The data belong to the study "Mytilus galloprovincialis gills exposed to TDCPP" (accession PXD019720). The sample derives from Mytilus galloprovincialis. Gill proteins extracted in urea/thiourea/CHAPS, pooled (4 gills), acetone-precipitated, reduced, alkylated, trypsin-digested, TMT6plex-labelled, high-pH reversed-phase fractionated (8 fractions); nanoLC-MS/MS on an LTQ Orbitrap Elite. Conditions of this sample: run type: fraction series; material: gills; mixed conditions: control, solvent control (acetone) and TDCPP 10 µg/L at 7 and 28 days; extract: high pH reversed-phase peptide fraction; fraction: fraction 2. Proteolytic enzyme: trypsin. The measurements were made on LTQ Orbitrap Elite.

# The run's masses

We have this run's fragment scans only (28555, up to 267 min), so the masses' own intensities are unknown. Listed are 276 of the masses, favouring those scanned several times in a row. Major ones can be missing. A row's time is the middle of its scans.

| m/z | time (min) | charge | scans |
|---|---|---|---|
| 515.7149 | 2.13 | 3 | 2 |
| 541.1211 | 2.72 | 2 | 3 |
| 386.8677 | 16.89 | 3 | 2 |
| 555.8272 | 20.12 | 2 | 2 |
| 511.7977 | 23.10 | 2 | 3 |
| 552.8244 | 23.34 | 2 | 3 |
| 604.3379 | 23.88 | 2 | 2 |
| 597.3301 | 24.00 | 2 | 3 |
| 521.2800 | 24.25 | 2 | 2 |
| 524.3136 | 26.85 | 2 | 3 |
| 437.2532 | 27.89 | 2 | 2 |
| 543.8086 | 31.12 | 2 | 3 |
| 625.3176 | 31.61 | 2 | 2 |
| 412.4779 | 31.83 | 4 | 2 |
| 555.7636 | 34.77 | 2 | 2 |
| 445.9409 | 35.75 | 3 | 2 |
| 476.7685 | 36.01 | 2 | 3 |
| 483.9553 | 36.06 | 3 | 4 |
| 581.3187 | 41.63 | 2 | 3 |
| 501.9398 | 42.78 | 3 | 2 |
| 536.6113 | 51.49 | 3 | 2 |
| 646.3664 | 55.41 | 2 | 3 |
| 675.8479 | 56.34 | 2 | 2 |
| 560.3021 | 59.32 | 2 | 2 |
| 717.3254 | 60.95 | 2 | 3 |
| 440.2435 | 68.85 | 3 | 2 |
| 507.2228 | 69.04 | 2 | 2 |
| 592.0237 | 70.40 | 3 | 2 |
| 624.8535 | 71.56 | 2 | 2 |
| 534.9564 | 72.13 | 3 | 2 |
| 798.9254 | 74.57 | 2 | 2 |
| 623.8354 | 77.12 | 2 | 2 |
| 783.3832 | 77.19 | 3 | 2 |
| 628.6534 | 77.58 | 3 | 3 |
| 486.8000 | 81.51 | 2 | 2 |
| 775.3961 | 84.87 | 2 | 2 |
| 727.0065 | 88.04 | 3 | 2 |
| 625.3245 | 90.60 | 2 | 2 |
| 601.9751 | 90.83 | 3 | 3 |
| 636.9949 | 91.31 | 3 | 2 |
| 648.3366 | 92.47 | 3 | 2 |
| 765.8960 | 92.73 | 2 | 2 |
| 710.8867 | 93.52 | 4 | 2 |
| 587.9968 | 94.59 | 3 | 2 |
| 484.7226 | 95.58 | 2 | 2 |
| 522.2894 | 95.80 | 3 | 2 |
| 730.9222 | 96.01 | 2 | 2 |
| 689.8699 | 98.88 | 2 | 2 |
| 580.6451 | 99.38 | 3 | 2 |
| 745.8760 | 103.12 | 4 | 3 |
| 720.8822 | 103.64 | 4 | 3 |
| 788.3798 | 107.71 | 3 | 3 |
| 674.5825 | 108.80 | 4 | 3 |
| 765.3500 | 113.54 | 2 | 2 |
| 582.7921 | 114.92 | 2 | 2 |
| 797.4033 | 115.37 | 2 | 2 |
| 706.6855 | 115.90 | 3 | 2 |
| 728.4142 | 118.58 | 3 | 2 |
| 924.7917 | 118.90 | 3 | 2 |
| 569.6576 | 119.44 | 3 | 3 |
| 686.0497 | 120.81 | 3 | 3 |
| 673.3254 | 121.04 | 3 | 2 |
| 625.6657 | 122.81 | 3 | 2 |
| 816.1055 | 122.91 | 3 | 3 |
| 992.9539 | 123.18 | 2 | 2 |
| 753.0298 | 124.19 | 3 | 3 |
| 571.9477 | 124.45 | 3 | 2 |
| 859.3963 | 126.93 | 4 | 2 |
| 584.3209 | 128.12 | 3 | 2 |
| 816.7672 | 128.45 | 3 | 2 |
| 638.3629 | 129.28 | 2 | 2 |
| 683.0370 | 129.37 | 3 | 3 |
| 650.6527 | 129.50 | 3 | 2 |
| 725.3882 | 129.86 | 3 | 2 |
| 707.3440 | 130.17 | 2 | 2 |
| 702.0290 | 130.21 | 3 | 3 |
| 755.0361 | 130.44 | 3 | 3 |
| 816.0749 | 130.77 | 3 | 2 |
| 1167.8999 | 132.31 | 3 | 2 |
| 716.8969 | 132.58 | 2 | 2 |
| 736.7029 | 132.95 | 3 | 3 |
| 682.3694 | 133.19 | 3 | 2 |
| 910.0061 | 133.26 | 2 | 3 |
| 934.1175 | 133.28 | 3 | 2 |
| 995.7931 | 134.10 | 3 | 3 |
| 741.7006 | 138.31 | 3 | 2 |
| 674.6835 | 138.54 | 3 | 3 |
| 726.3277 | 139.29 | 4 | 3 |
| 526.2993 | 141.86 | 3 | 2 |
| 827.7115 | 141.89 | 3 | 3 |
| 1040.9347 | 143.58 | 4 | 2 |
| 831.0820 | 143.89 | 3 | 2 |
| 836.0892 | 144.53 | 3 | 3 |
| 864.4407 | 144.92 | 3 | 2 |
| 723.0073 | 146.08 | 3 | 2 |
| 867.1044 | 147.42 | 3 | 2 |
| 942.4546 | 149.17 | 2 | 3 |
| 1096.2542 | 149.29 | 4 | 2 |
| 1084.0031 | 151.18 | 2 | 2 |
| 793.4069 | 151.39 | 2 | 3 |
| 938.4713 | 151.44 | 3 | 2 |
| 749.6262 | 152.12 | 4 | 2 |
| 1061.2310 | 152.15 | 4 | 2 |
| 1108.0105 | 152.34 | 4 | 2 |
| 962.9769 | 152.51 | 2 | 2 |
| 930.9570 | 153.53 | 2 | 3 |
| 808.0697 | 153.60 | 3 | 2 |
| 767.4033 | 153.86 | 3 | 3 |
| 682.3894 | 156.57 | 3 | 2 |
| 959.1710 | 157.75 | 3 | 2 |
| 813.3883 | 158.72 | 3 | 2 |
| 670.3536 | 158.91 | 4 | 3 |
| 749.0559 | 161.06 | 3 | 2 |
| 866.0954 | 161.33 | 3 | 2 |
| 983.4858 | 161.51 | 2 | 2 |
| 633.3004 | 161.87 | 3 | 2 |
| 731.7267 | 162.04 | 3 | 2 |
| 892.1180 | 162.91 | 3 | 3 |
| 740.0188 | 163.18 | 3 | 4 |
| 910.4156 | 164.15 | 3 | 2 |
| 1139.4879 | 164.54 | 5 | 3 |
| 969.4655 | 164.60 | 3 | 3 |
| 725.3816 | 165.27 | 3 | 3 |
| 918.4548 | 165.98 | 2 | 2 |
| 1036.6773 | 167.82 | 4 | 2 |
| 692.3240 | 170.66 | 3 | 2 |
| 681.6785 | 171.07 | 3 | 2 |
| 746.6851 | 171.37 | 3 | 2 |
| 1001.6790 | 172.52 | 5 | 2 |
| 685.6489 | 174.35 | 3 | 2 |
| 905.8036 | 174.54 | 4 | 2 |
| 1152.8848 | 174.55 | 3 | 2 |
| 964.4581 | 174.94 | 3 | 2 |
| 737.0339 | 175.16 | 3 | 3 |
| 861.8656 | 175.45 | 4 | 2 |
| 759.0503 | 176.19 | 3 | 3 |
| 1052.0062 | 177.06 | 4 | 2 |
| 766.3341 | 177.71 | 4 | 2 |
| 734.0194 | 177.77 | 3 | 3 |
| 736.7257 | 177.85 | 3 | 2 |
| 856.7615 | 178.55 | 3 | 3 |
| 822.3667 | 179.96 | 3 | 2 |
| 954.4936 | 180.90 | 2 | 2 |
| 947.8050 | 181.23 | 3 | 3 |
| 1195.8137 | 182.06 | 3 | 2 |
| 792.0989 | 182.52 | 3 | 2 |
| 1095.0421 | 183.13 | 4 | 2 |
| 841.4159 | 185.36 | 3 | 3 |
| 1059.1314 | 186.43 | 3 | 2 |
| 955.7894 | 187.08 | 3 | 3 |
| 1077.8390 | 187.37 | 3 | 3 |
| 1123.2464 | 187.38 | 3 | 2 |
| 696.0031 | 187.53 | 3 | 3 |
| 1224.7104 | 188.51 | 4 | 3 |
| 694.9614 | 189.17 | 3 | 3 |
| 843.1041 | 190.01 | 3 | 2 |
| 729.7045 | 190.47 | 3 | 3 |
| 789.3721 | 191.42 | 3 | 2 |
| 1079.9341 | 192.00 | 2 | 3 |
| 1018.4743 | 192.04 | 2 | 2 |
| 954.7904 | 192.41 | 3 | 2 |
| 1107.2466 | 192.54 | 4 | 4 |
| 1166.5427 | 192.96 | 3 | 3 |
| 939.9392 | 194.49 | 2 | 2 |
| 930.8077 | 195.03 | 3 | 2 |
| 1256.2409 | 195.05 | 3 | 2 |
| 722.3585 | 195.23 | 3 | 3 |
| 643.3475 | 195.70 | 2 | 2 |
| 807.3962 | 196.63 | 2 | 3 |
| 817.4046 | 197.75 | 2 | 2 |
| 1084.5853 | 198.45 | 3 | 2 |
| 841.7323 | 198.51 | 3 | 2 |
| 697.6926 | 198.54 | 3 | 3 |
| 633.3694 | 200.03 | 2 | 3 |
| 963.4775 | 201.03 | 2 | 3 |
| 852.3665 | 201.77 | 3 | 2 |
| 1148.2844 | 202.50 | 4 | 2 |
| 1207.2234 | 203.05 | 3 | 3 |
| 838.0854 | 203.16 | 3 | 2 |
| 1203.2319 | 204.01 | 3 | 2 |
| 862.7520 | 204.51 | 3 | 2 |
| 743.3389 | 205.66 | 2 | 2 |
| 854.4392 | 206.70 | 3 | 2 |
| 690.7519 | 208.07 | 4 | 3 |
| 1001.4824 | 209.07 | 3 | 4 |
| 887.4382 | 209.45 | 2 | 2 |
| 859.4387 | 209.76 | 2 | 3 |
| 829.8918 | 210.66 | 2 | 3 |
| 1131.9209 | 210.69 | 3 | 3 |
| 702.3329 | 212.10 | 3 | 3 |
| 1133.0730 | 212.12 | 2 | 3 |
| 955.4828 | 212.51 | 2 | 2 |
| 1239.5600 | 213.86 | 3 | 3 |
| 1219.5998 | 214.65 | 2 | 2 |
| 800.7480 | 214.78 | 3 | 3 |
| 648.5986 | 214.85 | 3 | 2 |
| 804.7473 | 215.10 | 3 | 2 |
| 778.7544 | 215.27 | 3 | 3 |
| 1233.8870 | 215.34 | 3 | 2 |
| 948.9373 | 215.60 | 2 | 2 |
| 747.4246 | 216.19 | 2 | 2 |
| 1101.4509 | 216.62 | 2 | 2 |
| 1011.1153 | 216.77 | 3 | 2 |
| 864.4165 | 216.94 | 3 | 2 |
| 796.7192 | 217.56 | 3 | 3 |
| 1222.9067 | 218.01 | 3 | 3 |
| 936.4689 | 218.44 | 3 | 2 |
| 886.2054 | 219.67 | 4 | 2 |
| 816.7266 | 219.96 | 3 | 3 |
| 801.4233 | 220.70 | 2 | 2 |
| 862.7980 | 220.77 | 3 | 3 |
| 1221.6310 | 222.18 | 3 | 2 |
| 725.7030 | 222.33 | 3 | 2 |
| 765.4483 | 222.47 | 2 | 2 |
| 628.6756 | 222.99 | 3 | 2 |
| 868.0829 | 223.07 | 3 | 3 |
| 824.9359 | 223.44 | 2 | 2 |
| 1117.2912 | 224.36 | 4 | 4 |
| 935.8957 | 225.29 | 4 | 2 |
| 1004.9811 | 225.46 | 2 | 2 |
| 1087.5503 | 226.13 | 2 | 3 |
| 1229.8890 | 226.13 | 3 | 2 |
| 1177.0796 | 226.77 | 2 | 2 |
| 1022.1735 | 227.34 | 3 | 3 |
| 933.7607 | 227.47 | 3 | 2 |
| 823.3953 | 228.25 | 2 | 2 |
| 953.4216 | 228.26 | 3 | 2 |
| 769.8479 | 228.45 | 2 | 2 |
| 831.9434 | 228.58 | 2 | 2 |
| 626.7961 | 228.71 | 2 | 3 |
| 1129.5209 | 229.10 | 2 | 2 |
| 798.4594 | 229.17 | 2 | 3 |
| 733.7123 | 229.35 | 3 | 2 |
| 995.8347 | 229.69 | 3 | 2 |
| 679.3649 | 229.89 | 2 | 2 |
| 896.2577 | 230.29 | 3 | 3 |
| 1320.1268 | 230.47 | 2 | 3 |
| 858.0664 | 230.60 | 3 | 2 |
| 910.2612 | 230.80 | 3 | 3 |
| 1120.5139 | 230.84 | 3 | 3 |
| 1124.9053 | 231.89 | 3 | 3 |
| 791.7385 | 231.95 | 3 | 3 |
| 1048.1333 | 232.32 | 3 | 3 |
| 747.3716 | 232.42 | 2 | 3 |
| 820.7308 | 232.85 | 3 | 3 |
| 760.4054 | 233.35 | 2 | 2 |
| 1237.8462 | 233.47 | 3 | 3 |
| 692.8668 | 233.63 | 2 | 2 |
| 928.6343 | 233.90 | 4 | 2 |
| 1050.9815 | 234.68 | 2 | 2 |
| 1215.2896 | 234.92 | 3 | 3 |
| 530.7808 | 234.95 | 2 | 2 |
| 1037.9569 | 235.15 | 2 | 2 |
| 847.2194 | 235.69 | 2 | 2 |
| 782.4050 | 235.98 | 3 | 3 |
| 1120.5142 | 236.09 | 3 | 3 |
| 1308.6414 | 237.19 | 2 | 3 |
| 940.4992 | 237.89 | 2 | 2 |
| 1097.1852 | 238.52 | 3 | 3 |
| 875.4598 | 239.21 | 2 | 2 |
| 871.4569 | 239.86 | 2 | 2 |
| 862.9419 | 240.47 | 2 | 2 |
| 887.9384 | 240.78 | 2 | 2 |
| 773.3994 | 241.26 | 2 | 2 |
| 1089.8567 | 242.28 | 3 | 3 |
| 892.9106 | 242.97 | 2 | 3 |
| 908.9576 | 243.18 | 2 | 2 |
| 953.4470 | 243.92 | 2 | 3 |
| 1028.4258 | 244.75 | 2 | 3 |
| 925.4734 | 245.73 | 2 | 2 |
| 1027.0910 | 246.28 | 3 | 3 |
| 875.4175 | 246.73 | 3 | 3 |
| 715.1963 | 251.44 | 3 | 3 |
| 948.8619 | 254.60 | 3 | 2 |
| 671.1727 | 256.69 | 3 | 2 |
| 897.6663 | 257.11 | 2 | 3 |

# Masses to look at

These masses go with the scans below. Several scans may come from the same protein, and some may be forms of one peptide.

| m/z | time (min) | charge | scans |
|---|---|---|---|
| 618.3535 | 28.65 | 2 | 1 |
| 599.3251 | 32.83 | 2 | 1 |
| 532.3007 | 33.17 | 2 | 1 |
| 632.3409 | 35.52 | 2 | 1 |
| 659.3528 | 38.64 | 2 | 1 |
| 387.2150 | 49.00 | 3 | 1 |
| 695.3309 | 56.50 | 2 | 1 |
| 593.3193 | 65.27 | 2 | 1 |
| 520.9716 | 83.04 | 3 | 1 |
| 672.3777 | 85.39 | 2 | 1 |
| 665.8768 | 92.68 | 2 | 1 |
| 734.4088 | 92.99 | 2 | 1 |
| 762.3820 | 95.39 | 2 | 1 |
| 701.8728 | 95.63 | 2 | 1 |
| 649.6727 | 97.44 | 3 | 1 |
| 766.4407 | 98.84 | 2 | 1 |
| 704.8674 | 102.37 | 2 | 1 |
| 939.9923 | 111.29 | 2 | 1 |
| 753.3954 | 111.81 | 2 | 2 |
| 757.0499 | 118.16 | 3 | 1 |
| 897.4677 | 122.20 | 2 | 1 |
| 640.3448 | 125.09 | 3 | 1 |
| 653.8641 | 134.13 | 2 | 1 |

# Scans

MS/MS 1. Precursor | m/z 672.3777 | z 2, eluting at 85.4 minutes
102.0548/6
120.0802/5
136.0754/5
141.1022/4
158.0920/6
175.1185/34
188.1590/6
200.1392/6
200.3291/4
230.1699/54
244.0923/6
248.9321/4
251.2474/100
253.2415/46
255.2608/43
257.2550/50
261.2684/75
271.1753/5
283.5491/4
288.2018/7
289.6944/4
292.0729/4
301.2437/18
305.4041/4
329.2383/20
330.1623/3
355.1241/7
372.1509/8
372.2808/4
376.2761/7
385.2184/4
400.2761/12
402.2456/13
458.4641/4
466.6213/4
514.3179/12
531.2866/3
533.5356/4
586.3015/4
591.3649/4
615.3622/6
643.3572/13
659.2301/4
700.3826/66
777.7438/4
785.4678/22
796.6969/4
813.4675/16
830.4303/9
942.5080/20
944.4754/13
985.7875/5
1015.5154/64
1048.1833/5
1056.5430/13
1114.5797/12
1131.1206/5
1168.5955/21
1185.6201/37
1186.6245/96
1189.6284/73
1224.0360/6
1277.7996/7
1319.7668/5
Candidate: [TMT6plex]-VANEGIENIR [99%]
Fragment matches: 102.0548: imm. E, 158.0920: y1-NH3, 175.1185: y1, 230.1699: tag ion, 271.1753: y2-NH3, 288.2018: y2, 301.2437: a1, 329.2383: b1, 372.1509: ANEG internal, 372.2808: a2, 385.2184: y3-NH3, 400.2761: b2, 402.2456: y3, 514.3179: b3, 531.2866: y4, 615.3622: a4, 643.3572: b4, 700.3826: b5, 785.4678: a6, 813.4675: b6, 830.4303: y7, 942.5080: b7, 944.4754: y8, 1015.5154: y9, 1056.5430: b8

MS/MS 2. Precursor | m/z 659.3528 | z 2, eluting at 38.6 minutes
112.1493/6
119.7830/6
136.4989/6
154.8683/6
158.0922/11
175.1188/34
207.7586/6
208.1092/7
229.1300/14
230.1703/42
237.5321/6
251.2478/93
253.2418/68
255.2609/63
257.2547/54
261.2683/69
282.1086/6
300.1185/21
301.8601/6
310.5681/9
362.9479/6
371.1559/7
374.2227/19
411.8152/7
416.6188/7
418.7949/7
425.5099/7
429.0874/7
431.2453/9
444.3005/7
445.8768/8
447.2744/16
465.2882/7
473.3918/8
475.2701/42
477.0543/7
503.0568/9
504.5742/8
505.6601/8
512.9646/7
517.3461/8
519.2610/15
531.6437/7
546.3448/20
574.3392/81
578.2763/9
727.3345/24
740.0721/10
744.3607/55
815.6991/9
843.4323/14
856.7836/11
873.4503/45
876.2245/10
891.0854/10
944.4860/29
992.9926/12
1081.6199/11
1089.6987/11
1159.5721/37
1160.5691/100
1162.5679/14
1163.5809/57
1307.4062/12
Candidate: [TMT6plex]-GSTVPSDAQAR [99%]
Fragment matches: 158.0922: y1-NH3, 175.1188: y1, 229.1300: y2-NH3, 230.1703: tag ion, 282.1086: PSD-H2O internal, 300.1185: PSD internal, 371.1559: PSDA internal, 374.2227: b2, 447.2744: a3, 475.2701: b3, 546.3448: a4, 574.3392: b4, 727.3345: y7-NH3, 744.3607: y7, 843.4323: y8, 873.4503: b7, 944.4860: b8

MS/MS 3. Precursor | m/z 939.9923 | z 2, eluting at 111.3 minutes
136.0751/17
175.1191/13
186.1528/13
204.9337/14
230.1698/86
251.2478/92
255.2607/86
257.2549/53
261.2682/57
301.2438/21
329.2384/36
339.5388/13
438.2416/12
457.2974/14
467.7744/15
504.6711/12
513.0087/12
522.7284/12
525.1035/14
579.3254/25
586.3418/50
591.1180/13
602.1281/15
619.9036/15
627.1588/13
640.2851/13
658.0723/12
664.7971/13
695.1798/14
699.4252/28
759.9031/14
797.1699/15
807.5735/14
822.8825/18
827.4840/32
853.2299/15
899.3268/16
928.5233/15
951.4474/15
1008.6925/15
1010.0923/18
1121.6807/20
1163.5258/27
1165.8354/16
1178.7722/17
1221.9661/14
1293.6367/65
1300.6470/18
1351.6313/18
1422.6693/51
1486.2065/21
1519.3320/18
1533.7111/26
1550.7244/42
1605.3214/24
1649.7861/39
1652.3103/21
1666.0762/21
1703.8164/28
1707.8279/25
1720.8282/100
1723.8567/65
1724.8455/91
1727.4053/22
Candidate: [TMT6plex]-VQELQTENEYQLR [99%]
Fragment matches: 136.0751: imm. Y, 175.1191: y1, 230.1698: tag ion, 301.2438: a1, 329.2384: b1, 457.2974: b2, 579.3254: y4, 586.3418: b3, 699.4252: b4, 827.4840: b5, 928.5233: b6, 951.4474: y7, 1163.5258: y9-NH3, 1293.6367: y10, 1300.6470: b9, 1422.6693: y11, 1533.7111: y12-NH3, 1550.7244: y12

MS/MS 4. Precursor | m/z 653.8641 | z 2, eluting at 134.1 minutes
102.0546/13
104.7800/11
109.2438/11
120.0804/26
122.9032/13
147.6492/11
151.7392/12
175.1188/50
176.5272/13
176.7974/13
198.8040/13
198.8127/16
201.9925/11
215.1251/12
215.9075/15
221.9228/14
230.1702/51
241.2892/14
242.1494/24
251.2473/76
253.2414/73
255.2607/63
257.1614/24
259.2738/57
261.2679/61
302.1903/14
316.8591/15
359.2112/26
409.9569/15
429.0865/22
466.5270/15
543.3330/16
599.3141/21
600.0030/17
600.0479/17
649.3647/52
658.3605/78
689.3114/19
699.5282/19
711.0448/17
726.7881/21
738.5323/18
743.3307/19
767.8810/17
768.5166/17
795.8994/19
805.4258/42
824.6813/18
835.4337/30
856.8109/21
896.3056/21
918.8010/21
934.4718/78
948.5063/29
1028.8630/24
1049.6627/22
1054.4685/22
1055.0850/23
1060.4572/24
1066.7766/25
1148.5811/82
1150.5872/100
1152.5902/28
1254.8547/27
Candidate: [TMT6plex]-ELADFEVVR [99%]
Fragment matches: 102.0546: imm. E, 120.0804: imm. F, 175.1188: y1, 230.1702: tag ion, 257.1614: y2-NH3, 359.2112: b1, 543.3330: b3, 649.3647: y5, 658.3605: b4, 805.4258: b5, 835.4337: y7, 934.4718: b6, 948.5063: y8

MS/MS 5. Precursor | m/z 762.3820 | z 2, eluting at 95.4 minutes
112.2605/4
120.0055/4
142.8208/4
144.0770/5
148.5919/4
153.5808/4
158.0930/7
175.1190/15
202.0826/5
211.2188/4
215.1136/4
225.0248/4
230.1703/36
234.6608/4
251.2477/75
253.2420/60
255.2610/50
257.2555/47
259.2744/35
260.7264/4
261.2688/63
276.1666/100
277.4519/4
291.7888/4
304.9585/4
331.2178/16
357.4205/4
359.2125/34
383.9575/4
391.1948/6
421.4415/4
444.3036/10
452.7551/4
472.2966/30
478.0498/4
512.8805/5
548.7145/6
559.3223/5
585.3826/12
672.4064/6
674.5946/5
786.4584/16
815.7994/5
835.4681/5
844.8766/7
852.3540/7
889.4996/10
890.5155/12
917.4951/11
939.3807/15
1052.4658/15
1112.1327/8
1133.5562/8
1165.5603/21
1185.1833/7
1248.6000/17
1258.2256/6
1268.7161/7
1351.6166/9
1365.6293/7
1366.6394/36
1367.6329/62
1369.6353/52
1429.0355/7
Candidate: [TMT6plex]-ELISGGMSEDTR [99%]
Fragment matches: 158.0930: y1-NH3, 175.1190: y1, 202.0826: SGG internal, 230.1703: tag ion, 276.1666: y2, 331.2178: a1, 359.2125: b1, 391.1948: y3, 444.3036: a2, 472.2966: b2, 585.3826: b3, 672.4064: b4, 786.4584: b6, 852.3540: y8, 889.4996: a7, 917.4951: b7, 939.3807: y9, 1052.4658: y10, 1133.5562: b9, 1165.5603: y11, 1248.6000: b10

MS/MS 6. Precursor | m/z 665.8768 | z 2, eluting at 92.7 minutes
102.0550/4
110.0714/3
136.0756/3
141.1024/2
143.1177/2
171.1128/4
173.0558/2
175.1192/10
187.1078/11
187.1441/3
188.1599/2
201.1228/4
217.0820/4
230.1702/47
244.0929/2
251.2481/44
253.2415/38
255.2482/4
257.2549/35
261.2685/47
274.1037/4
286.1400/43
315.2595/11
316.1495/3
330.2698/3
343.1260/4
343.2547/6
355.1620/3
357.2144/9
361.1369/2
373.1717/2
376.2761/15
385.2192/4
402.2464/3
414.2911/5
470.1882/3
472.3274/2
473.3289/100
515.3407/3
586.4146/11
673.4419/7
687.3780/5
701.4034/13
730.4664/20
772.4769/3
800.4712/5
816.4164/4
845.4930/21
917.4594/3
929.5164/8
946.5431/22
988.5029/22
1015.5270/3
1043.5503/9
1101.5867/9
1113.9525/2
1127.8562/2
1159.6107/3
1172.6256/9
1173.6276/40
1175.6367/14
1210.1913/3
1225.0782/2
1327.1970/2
Candidate: [TMT6plex]-IATEGVENIR [99%]
Fragment matches: 102.0550: imm. E, 175.1192: y1, 230.1702: tag ion, 315.2595: a1, 343.2547: b1, 385.2192: y3-NH3, 402.2464: y3, 414.2911: b2, 515.3407: b3, 687.3780: y6, 701.4034: b5, 772.4769: a6, 800.4712: b6, 816.4164: y7, 917.4594: y8, 929.5164: b7, 988.5029: y9, 1043.5503: b8

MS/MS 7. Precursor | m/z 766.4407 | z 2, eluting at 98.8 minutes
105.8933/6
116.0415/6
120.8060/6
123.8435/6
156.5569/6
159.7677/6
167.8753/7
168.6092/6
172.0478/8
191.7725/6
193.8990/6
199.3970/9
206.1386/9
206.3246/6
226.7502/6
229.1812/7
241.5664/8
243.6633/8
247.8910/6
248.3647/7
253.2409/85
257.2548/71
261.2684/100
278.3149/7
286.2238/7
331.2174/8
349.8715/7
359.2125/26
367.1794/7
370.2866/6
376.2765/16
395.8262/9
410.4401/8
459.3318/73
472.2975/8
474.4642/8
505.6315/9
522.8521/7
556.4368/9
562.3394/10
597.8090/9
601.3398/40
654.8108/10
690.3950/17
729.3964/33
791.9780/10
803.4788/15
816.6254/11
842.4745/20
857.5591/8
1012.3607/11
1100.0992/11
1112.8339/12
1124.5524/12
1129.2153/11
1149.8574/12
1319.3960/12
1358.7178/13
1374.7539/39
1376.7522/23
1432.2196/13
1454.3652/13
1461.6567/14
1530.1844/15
Candidate: [TMT6plex]-ELEQLQGEK[TMT6plex] [99%]
Fragment matches: 331.2174: a1, 359.2125: b1, 376.2765: y1, 472.2975: b2, 562.3394: y3, 601.3398: b3, 690.3950: y4, 729.3964: b4, 803.4788: y5, 842.4745: b5

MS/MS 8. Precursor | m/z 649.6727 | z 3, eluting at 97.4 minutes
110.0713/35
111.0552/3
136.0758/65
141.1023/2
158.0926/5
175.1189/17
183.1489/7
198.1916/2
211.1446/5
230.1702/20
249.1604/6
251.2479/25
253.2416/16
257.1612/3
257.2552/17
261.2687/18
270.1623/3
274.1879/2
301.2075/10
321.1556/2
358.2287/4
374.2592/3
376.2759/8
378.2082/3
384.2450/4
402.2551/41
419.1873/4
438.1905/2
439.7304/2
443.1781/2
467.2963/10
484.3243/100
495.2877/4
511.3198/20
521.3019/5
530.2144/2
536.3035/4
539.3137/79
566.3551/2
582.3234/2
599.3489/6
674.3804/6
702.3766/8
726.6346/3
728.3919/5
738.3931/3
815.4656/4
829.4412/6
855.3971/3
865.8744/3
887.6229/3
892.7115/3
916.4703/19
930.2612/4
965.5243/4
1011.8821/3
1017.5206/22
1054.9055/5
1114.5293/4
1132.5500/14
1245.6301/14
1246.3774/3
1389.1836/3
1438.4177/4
Candidate: [TMT6plex]-ATHYLDTSTEDPIVR [99%]
Fragment matches: 110.0713: imm. H, 136.0758: imm. Y, 158.0926: y1-NH3, 175.1189: y1, 183.1489: PI-CO internal, 211.1446: PI internal, 230.1702: tag ion, 257.1612: y2-NH3, 270.1623: b3²⁺, 274.1879: y2, 301.2075: b1, 374.2592: a2, 384.2450: b2-H2O, 402.2551: b2, 443.1781: TEDP internal, 467.2963: y4-NH3, 484.3243: y4, 511.3198: a3, 521.3019: b3-H2O, 539.3137: b3, 582.3234: y5-NH3, 599.3489: y5, 674.3804: a4, 702.3766: b4, 728.3919: y6, 815.4656: b5, 829.4412: y7, 916.4703: y8, 1017.5206: y9, 1114.5293: y10-H2O, 1132.5500: y10, 1245.6301: y11

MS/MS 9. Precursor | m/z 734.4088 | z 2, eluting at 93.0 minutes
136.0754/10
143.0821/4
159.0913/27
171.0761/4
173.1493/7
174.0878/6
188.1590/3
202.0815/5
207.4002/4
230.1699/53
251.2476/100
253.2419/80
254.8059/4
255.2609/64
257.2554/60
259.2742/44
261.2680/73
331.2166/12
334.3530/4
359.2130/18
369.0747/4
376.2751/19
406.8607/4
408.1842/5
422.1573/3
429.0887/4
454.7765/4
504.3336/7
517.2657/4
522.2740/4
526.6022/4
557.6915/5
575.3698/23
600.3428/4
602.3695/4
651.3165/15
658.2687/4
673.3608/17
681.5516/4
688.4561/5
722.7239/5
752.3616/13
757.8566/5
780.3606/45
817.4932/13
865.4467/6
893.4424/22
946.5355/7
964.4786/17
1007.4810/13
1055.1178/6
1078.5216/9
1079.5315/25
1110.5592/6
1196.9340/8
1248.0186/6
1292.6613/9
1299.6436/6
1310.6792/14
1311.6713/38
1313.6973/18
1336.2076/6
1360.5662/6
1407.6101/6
Candidate: [TMT6plex]-EYEEIAQK[TMT6plex] [99%]
Fragment matches: 136.0754: imm. Y, 230.1699: tag ion, 331.2166: a1, 359.2130: b1, 376.2751: y1, 422.1573: YEE internal, 504.3336: y2, 522.2740: b2, 575.3698: y3, 651.3165: b3, 688.4561: y4, 752.3616: a4, 780.3606: b4, 817.4932: y5, 865.4467: a5, 893.4424: b5, 946.5355: y6, 964.4786: b6

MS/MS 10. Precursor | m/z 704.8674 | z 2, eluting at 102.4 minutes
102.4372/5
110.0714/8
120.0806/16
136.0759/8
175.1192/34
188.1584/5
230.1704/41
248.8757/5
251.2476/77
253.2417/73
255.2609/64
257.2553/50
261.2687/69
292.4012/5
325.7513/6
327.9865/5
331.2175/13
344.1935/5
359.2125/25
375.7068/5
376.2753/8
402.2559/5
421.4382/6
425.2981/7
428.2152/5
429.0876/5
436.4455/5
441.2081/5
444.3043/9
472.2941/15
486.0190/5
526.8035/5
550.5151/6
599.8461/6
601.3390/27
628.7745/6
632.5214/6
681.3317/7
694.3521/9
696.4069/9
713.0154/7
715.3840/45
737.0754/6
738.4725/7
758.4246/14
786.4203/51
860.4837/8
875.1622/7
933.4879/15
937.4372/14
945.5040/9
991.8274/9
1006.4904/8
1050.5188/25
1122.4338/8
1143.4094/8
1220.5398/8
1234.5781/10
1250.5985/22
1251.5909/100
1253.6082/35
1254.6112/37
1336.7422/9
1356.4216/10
Candidate: [TMT6plex]-EIENAFTAER [99%]
Fragment matches: 120.0806: imm. F, 175.1192: y1, 230.1704: tag ion, 331.2175: a1, 359.2125: b1, 428.2152: IENA internal, 444.3043: a2, 472.2941: b2, 601.3390: b3, 694.3521: y6, 715.3840: b4, 758.4246: a5, 786.4203: b5, 933.4879: b6, 937.4372: y8, 1050.5188: y9

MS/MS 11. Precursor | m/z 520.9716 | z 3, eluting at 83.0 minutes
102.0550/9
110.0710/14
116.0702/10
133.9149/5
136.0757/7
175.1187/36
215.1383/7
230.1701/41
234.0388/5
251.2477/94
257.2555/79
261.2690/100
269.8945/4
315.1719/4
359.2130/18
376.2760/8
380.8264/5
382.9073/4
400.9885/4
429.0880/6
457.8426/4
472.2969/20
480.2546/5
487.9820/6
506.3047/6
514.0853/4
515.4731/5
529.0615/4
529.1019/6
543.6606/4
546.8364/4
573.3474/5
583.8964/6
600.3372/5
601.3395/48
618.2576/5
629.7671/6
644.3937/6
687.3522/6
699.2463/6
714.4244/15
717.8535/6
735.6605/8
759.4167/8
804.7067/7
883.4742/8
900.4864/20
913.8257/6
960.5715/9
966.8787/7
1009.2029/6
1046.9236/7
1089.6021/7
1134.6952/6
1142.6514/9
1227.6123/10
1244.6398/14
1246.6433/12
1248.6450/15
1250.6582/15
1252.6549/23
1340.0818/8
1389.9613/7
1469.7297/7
Candidate: [TMT6plex]-EIELADK[TMT6plex]ER [85%]
Fragment matches: 102.0550: imm. E, 175.1187: y1, 230.1701: tag ion, 359.2130: b1, 472.2969: b2, 573.3474: a3, 601.3395: b3, 644.3937: y3-NH3, 714.4244: b4, 759.4167: y4-NH3, 900.4864: b6, 960.5715: y6, 1089.6021: y7

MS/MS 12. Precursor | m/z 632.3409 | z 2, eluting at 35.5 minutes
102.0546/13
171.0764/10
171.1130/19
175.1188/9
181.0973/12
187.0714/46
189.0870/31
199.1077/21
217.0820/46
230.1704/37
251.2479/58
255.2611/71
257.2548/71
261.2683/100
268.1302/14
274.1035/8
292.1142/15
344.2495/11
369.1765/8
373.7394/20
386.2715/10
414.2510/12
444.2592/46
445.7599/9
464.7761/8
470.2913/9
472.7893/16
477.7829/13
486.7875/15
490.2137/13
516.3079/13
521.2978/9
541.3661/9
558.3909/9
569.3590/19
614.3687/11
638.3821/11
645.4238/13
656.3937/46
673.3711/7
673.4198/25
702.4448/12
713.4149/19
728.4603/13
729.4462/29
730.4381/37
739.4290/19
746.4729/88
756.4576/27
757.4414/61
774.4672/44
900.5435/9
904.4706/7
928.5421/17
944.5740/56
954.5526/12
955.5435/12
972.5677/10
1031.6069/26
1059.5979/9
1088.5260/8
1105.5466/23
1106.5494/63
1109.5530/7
Candidate: [TMT6plex]-RTVSTPTSEG [99%]
Fragment matches: 102.0546: imm. E, 187.0714: y2-H2O, 230.1704: tag ion, 274.1035: y3-H2O, 292.1142: y3, 386.2715: b1, 470.2913: b2-NH3, 477.7829: b7-H2O²⁺, 486.7875: b7²⁺, 490.2137: y5, 521.2978: b8-H2O²⁺, 558.3909: a3, 569.3590: b3-NH3, 645.4238: a4, 656.3937: b4-NH3, 673.4198: b4, 746.4729: a5, 756.4576: b5-H2O, 757.4414: b5-NH3, 774.4672: b5, 944.5740: a7, 954.5526: b7-H2O, 955.5435: b7-NH3, 972.5677: b7, 1031.6069: a8, 1059.5979: b8

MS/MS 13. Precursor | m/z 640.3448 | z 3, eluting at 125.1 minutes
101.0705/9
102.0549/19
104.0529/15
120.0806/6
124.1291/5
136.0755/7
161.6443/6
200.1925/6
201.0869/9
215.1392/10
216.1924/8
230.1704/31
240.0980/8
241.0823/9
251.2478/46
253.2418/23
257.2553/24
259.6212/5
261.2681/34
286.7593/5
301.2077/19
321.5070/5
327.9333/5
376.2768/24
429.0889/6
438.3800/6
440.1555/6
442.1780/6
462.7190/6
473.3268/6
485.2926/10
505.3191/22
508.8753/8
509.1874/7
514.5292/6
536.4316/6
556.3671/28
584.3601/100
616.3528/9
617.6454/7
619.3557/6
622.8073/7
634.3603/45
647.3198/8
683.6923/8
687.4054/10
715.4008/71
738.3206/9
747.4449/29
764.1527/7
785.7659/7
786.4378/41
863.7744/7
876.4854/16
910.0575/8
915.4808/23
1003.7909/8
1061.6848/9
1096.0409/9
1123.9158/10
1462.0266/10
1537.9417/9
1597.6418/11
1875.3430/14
Candidate: [TMT6plex]-APSVMAEQELEEK[TMT6plex] [99%]
Fragment matches: 101.0705: imm. Q, 102.0549: imm. E, 104.0529: imm. M, 201.0869: AE internal, 230.1704: tag ion, 301.2077: b1, 376.2768: y1, 485.2926: b3, 505.3191: y2, 556.3671: a4, 584.3601: b4, 616.3528: y3-H2O, 634.3603: y3, 687.4054: a5, 715.4008: b5, 747.4449: y4, 786.4378: b6, 876.4854: y5, 915.4808: b7

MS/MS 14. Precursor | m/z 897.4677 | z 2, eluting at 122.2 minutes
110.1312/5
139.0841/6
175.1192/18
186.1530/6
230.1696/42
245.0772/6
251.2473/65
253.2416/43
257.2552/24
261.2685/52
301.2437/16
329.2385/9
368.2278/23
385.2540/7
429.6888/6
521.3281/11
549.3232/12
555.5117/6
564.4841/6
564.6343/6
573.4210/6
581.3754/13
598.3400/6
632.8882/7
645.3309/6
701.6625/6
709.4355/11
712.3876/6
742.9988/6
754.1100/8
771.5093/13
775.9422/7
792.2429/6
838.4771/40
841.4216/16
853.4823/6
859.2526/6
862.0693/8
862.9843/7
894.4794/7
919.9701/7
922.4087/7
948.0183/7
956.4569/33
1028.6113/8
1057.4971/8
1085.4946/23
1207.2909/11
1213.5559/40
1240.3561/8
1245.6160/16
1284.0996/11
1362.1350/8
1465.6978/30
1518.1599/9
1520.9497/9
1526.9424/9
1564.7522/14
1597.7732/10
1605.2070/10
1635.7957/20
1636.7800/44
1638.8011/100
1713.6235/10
Candidate: [TMT6plex]-VGYYEDEQPVPLR [99%]
Fragment matches: 175.1192: y1, 230.1696: tag ion, 301.2437: a1, 329.2385: b1, 368.2278: y3-NH3, 385.2540: y3, 521.3281: a3, 549.3232: b3, 581.3754: y5, 709.4355: y6, 712.3876: b4, 838.4771: y7, 841.4216: b5, 956.4569: b6, 1057.4971: a7, 1085.4946: b7, 1213.5559: b8, 1245.6160: y10, 1465.6978: y12

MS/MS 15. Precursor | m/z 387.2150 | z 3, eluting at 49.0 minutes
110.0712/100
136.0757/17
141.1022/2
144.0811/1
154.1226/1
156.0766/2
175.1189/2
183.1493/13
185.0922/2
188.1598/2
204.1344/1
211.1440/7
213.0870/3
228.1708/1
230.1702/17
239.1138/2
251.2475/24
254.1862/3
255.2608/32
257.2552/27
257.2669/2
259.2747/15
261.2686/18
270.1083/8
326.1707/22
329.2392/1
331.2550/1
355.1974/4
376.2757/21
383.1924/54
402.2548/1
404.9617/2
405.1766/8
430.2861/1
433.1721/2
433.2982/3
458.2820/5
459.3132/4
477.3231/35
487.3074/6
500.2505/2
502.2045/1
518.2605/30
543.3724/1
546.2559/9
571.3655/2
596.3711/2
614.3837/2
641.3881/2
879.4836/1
Candidate: none found

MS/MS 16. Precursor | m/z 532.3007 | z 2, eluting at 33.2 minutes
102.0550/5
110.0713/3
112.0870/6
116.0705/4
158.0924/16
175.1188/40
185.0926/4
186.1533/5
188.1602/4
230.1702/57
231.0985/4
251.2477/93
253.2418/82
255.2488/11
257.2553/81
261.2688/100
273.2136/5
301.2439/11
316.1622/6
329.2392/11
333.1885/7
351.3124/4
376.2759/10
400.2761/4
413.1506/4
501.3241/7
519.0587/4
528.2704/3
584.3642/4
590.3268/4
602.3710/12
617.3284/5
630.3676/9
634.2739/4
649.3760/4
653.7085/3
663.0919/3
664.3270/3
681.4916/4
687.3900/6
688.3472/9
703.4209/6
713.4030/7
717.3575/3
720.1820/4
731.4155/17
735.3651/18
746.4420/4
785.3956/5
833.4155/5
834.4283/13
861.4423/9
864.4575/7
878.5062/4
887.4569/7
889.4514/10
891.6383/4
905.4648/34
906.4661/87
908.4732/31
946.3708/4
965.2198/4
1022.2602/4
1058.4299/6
Candidate: [TMT6plex]-VATTETGR [99%]
Fragment matches: 102.0550: imm. E, 112.0870: imm. R-NH3, 158.0924: y1-NH3, 175.1188: y1, 230.1702: tag ion, 301.2439: a1, 316.1622: y3-NH3, 329.2392: b1, 333.1885: y3, 400.2761: b2, 501.3241: b3, 584.3642: b4-H2O, 602.3710: b4, 664.3270: y6, 703.4209: a5, 713.4030: b5-H2O, 717.3575: y7-H2O, 731.4155: b5, 735.3651: y7

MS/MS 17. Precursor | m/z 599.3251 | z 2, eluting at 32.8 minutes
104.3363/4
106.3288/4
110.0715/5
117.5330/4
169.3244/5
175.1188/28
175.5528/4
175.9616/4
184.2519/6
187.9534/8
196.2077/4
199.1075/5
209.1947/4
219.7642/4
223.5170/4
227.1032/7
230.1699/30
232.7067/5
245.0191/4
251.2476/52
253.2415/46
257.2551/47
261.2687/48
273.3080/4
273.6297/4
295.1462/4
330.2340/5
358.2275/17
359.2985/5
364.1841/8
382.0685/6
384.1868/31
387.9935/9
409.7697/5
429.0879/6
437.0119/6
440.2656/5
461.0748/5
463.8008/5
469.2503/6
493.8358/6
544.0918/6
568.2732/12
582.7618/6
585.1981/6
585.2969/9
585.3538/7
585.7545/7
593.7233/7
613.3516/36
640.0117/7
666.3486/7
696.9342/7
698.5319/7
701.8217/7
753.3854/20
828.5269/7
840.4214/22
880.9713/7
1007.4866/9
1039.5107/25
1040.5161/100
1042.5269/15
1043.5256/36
Candidate: [TMT6plex]-QSPAPSPER [95%]
Fragment matches: 175.1188: y1, 230.1699: tag ion, 330.2340: a1, 358.2275: b1, 384.1868: y3-NH3, 568.2732: y5-NH3, 585.2969: y5, 585.3538: a4, 613.3516: b4, 753.3854: y7, 840.4214: y8

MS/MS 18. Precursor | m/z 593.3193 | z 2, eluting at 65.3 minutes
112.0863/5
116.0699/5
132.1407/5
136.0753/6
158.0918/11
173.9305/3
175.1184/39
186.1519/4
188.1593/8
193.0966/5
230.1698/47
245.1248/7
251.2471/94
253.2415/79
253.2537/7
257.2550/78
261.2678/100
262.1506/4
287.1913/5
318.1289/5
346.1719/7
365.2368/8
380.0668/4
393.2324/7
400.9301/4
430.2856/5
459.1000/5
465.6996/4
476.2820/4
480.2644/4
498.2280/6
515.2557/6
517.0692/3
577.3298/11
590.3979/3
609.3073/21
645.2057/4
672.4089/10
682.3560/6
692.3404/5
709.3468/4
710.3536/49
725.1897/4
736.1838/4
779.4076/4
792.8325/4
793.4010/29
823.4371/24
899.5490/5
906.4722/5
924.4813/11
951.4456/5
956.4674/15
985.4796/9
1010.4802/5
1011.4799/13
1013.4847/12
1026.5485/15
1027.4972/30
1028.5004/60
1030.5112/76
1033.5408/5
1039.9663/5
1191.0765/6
Candidate: [TMT6plex]-YSETLTSR [99%]
Fragment matches: 112.0863: imm. R-NH3, 136.0753: imm. Y, 158.0918: y1-NH3, 175.1184: y1, 230.1698: tag ion, 245.1248: y2-NH3, 262.1506: y2, 318.1289: SET internal, 346.1719: y3-NH3, 365.2368: a1, 393.2324: b1, 476.2820: y4, 480.2644: b2, 577.3298: y5, 609.3073: b3, 682.3560: a4, 692.3404: b4-H2O, 710.3536: b4, 793.4010: y7, 823.4371: b5, 906.4722: b6-H2O, 924.4813: b6

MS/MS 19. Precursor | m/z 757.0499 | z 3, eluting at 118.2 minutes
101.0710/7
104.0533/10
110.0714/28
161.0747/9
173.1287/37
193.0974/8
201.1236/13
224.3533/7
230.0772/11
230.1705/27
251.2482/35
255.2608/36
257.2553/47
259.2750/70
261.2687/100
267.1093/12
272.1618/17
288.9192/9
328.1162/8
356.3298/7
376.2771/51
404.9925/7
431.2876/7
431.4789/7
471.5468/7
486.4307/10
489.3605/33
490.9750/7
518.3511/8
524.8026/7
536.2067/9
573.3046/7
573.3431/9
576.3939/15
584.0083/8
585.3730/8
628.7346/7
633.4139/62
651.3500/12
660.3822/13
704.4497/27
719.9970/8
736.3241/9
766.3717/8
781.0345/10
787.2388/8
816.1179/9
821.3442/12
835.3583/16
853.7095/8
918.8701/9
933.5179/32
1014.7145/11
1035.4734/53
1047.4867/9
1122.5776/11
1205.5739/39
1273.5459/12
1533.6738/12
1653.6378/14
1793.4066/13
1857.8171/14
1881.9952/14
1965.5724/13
Candidate: SIAIHEGPDDLGMGGDAGSLK[TMT6plex] [99%]
Fragment matches: 104.0533: imm. M, 110.0714: imm. H, 173.1287: a2, 201.1236: b2, 230.0772: GGD internal, 230.1705: tag ion, 272.1618: b3, 328.1162: PDD internal, 376.2771: y1, 489.3605: y2, 576.3939: y3, 633.4139: y4, 651.3500: b6, 704.4497: y5, 933.5179: y8, 1035.4734: b10, 1205.5739: b12

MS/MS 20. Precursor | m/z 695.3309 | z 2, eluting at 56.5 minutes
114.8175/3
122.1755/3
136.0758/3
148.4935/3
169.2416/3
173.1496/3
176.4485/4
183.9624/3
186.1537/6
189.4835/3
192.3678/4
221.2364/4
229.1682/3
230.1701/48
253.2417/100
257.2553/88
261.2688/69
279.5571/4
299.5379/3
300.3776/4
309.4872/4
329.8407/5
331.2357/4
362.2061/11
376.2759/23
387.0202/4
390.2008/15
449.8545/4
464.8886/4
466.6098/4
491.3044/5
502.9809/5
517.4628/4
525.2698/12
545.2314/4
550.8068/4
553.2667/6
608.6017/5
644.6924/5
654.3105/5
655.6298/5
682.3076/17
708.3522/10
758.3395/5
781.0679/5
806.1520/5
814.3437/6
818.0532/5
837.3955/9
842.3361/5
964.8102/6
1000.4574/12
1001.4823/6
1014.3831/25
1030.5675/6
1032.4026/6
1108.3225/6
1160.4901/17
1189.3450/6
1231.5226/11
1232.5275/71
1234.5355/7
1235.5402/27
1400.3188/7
Candidate: [TMT6plex]-C[Carbamidomethyl]YEC[Carbamidomethyl]GDK[TMT6plex] [99%]
Fragment matches: 136.0758: imm. Y, 230.1701: tag ion, 362.2061: a1, 376.2759: y1, 390.2008: b1, 491.3044: y2, 525.2698: a2, 553.2667: b2, 654.3105: a3, 682.3076: b3, 708.3522: y4, 814.3437: a4, 837.3955: y5, 842.3361: b4, 1000.4574: y6, 1014.3831: b6

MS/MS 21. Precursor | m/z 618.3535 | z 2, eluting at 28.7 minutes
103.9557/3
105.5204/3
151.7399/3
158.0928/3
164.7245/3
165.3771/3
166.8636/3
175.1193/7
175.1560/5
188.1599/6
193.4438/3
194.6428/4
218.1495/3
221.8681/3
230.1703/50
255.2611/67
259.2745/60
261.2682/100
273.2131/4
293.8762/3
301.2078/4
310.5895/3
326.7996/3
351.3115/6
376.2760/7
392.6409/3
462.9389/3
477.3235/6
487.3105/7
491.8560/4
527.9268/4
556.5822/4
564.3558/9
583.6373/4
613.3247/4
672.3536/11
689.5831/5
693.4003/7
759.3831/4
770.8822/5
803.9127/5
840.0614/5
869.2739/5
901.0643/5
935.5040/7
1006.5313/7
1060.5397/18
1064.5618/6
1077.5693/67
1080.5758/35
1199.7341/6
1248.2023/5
Candidate: [TMT6plex]-ANQESTK[TMT6plex] [90%]
Fragment matches: 230.1703: tag ion, 273.2131: a1, 301.2078: b1, 376.2760: y1, 477.3235: y2, 564.3558: y3, 672.3536: b4, 693.4003: y4, 759.3831: b5, 935.5040: y6

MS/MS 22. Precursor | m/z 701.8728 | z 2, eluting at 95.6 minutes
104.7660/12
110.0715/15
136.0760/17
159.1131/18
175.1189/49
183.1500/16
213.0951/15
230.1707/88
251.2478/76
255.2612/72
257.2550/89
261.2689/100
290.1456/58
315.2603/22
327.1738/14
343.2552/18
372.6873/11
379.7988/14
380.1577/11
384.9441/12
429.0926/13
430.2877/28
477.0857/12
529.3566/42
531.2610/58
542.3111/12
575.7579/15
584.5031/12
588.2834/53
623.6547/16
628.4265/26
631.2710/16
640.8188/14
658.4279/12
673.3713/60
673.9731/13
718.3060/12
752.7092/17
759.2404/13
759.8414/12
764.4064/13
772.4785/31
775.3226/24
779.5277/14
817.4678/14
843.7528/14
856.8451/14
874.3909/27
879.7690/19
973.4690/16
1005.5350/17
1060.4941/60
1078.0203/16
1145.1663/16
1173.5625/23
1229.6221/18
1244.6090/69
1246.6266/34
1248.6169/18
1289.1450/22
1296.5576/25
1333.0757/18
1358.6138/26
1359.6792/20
Candidate: [TMT6plex]-LSVVGSPEDDR [99%]
Fragment matches: 175.1189: y1, 230.1707: tag ion, 290.1456: y2, 315.2603: a1, 343.2552: b1, 430.2877: b2, 529.3566: b3, 628.4265: b4, 631.2710: y5, 718.3060: y6, 772.4785: b6, 775.3226: y7, 874.3909: y8, 973.4690: y9, 1060.4941: y10

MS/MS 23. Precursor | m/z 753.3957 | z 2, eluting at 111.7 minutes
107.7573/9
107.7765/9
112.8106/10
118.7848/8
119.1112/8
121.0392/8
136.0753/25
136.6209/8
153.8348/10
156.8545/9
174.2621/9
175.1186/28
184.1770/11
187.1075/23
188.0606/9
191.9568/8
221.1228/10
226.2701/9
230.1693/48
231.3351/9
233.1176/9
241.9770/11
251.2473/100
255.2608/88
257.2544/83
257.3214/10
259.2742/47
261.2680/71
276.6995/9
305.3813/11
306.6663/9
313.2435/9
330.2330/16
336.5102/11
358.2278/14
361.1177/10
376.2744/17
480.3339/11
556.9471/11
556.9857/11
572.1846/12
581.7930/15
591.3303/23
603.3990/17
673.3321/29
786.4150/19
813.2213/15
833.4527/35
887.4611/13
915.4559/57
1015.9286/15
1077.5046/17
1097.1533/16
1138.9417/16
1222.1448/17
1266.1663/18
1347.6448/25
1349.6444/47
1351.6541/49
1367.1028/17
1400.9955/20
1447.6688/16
Candidate: [TMT6plex]-QAEDIELMTAR [99%]
Fragment matches: 175.1186: y1, 230.1693: tag ion, 330.2330: a1, 358.2278: b1, 591.3303: y5, 673.3321: b4, 786.4150: b5, 833.4527: y7, 887.4611: a6, 915.4559: b6

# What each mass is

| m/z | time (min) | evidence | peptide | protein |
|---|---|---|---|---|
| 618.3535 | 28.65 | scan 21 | [TMT6plex]-ANQESTK[TMT6plex] | protein-glutamine gamma-glutamyltransferase (A0A8B6HHP6) |
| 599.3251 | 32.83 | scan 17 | [TMT6plex]-QSPAPSPER | STE20-like kinase (A0A8B6CCH4) |
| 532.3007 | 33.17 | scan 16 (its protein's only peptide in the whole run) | [TMT6plex]-VATTETGR | Lysosomal Pro-X carboxypeptidase (A0A8B6EFP5) (rests on one peptide) |
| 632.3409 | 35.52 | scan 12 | [TMT6plex]-RTVSTPTSEG | protein-glutamine gamma-glutamyltransferase (A0A8B6HHP6) |
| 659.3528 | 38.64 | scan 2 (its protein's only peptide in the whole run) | [TMT6plex]-GSTVPSDAQAR | LisH domain-containing protein (A0A8B6CVC7) (rests on one peptide) |
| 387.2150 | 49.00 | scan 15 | unknown | - |
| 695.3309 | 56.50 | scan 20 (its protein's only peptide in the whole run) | [TMT6plex]-C[Carbamidomethyl]YEC[Carbamidomethyl]GDK[TMT6plex] | Splicing factor, arginine/serine-rich 7 (A0A8B6DCD8) (rests on one peptide) |
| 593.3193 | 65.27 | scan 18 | [TMT6plex]-YSETLTSR | Dynein regulatry complex protein 1 (A0A8B6DGU4) |
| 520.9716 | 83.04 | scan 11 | [TMT6plex]-EIELADK[TMT6plex]ER | STE20-like kinase (A0A8B6CCH4) |
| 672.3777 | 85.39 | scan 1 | [TMT6plex]-VANEGIENIR | ATP-binding cassette, subfamily B (MDR/TAP), member 1 (A0A8B6DW57) |
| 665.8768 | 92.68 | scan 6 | [TMT6plex]-IATEGVENIR | ATP-binding cassette, subfamily B (MDR/TAP), member 1 (A0A8B6DW57) |
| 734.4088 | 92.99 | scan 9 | [TMT6plex]-EYEEIAQK[TMT6plex] | Dynein heavy chain, axonemal (A0A8B6BVQ6) |
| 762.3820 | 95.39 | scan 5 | [TMT6plex]-ELISGGMSEDTR | Dynein heavy chain, axonemal (A0A8B6BVQ6) |
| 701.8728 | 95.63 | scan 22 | [TMT6plex]-LSVVGSPEDDR | STE20-like kinase (A0A8B6CCH4) |
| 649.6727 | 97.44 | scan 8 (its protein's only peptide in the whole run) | [TMT6plex]-ATHYLDTSTEDPIVR | Cullin 3 (A0A8B6EPH2) (rests on one peptide) |
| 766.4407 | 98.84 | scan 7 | [TMT6plex]-ELEQLQGEK[TMT6plex] | STE20-like kinase (A0A8B6CCH4) |
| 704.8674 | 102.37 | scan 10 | [TMT6plex]-EIENAFTAER | Dynein regulatry complex protein 1 (A0A8B6DGU4) |
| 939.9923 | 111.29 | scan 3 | [TMT6plex]-VQELQTENEYQLR | EML-like second beta-propeller domain-containing protein (A0A8B6GWZ7) |
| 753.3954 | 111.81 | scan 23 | [TMT6plex]-QAEDIELMTAR | Dynein regulatry complex protein 1 (A0A8B6DGU4) |
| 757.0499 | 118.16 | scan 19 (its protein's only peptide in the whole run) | SIAIHEGPDDLGMGGDAGSLK[TMT6plex] | Superoxide dismutase, Cu-Zn family (A0A8B6H5V4) (rests on one peptide) |
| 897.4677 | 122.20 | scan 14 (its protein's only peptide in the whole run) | [TMT6plex]-VGYYEDEQPVPLR | Uncharacterized protein (A0A3L5TSG4) (rests on one peptide) |
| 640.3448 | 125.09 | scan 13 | [TMT6plex]-APSVMAEQELEEK[TMT6plex] | EML-like second beta-propeller domain-containing protein (A0A8B6GWZ7) |
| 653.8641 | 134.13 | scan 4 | [TMT6plex]-ELADFEVVR | EML-like second beta-propeller domain-containing protein (A0A8B6GWZ7) |

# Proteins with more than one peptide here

- Scans 1 and 6: 2 peptides of ATP-binding cassette, subfamily B (MDR/TAP), member 1 (MGAL_10B000800, A0A8B6DW57). These scans cover residues 954-963 and 1405-1414 of its 1789 residues.
- Scans 3, 4 and 13: 3 peptides of EML-like second beta-propeller domain-containing protein (MGAL_10B092170B, A0A8B6GWZ7). These scans cover residues 611-619, 744-756 and 1221-1233 of its 1274 residues.
- Scans 5 and 9: 2 peptides of Dynein heavy chain, axonemal (MGAL_10B002920, A0A8B6BVQ6). These scans cover residues 578-585 and 1867-1878 of its 3340 residues.
- Scans 7, 11, 17 and 22: 4 peptides of STE20-like kinase (MGAL_10B065022, A0A8B6CCH4). These scans cover residues 464-472, 960-968, 1121-1131 and 1173-1181 of its 1271 residues.
- Scans 10, 18 and 23: 3 peptides of Dynein regulatry complex protein 1 (MGAL_10B004609, A0A8B6DGU4). These scans cover residues 183-193, 211-220 and 679-686 of its 735 residues.
- Scans 12 and 21: 2 peptides of protein-glutamine gamma-glutamyltransferase (MGAL_10B019005, A0A8B6HHP6). These scans cover residues 45-54 and 539-545 of its 768 residues.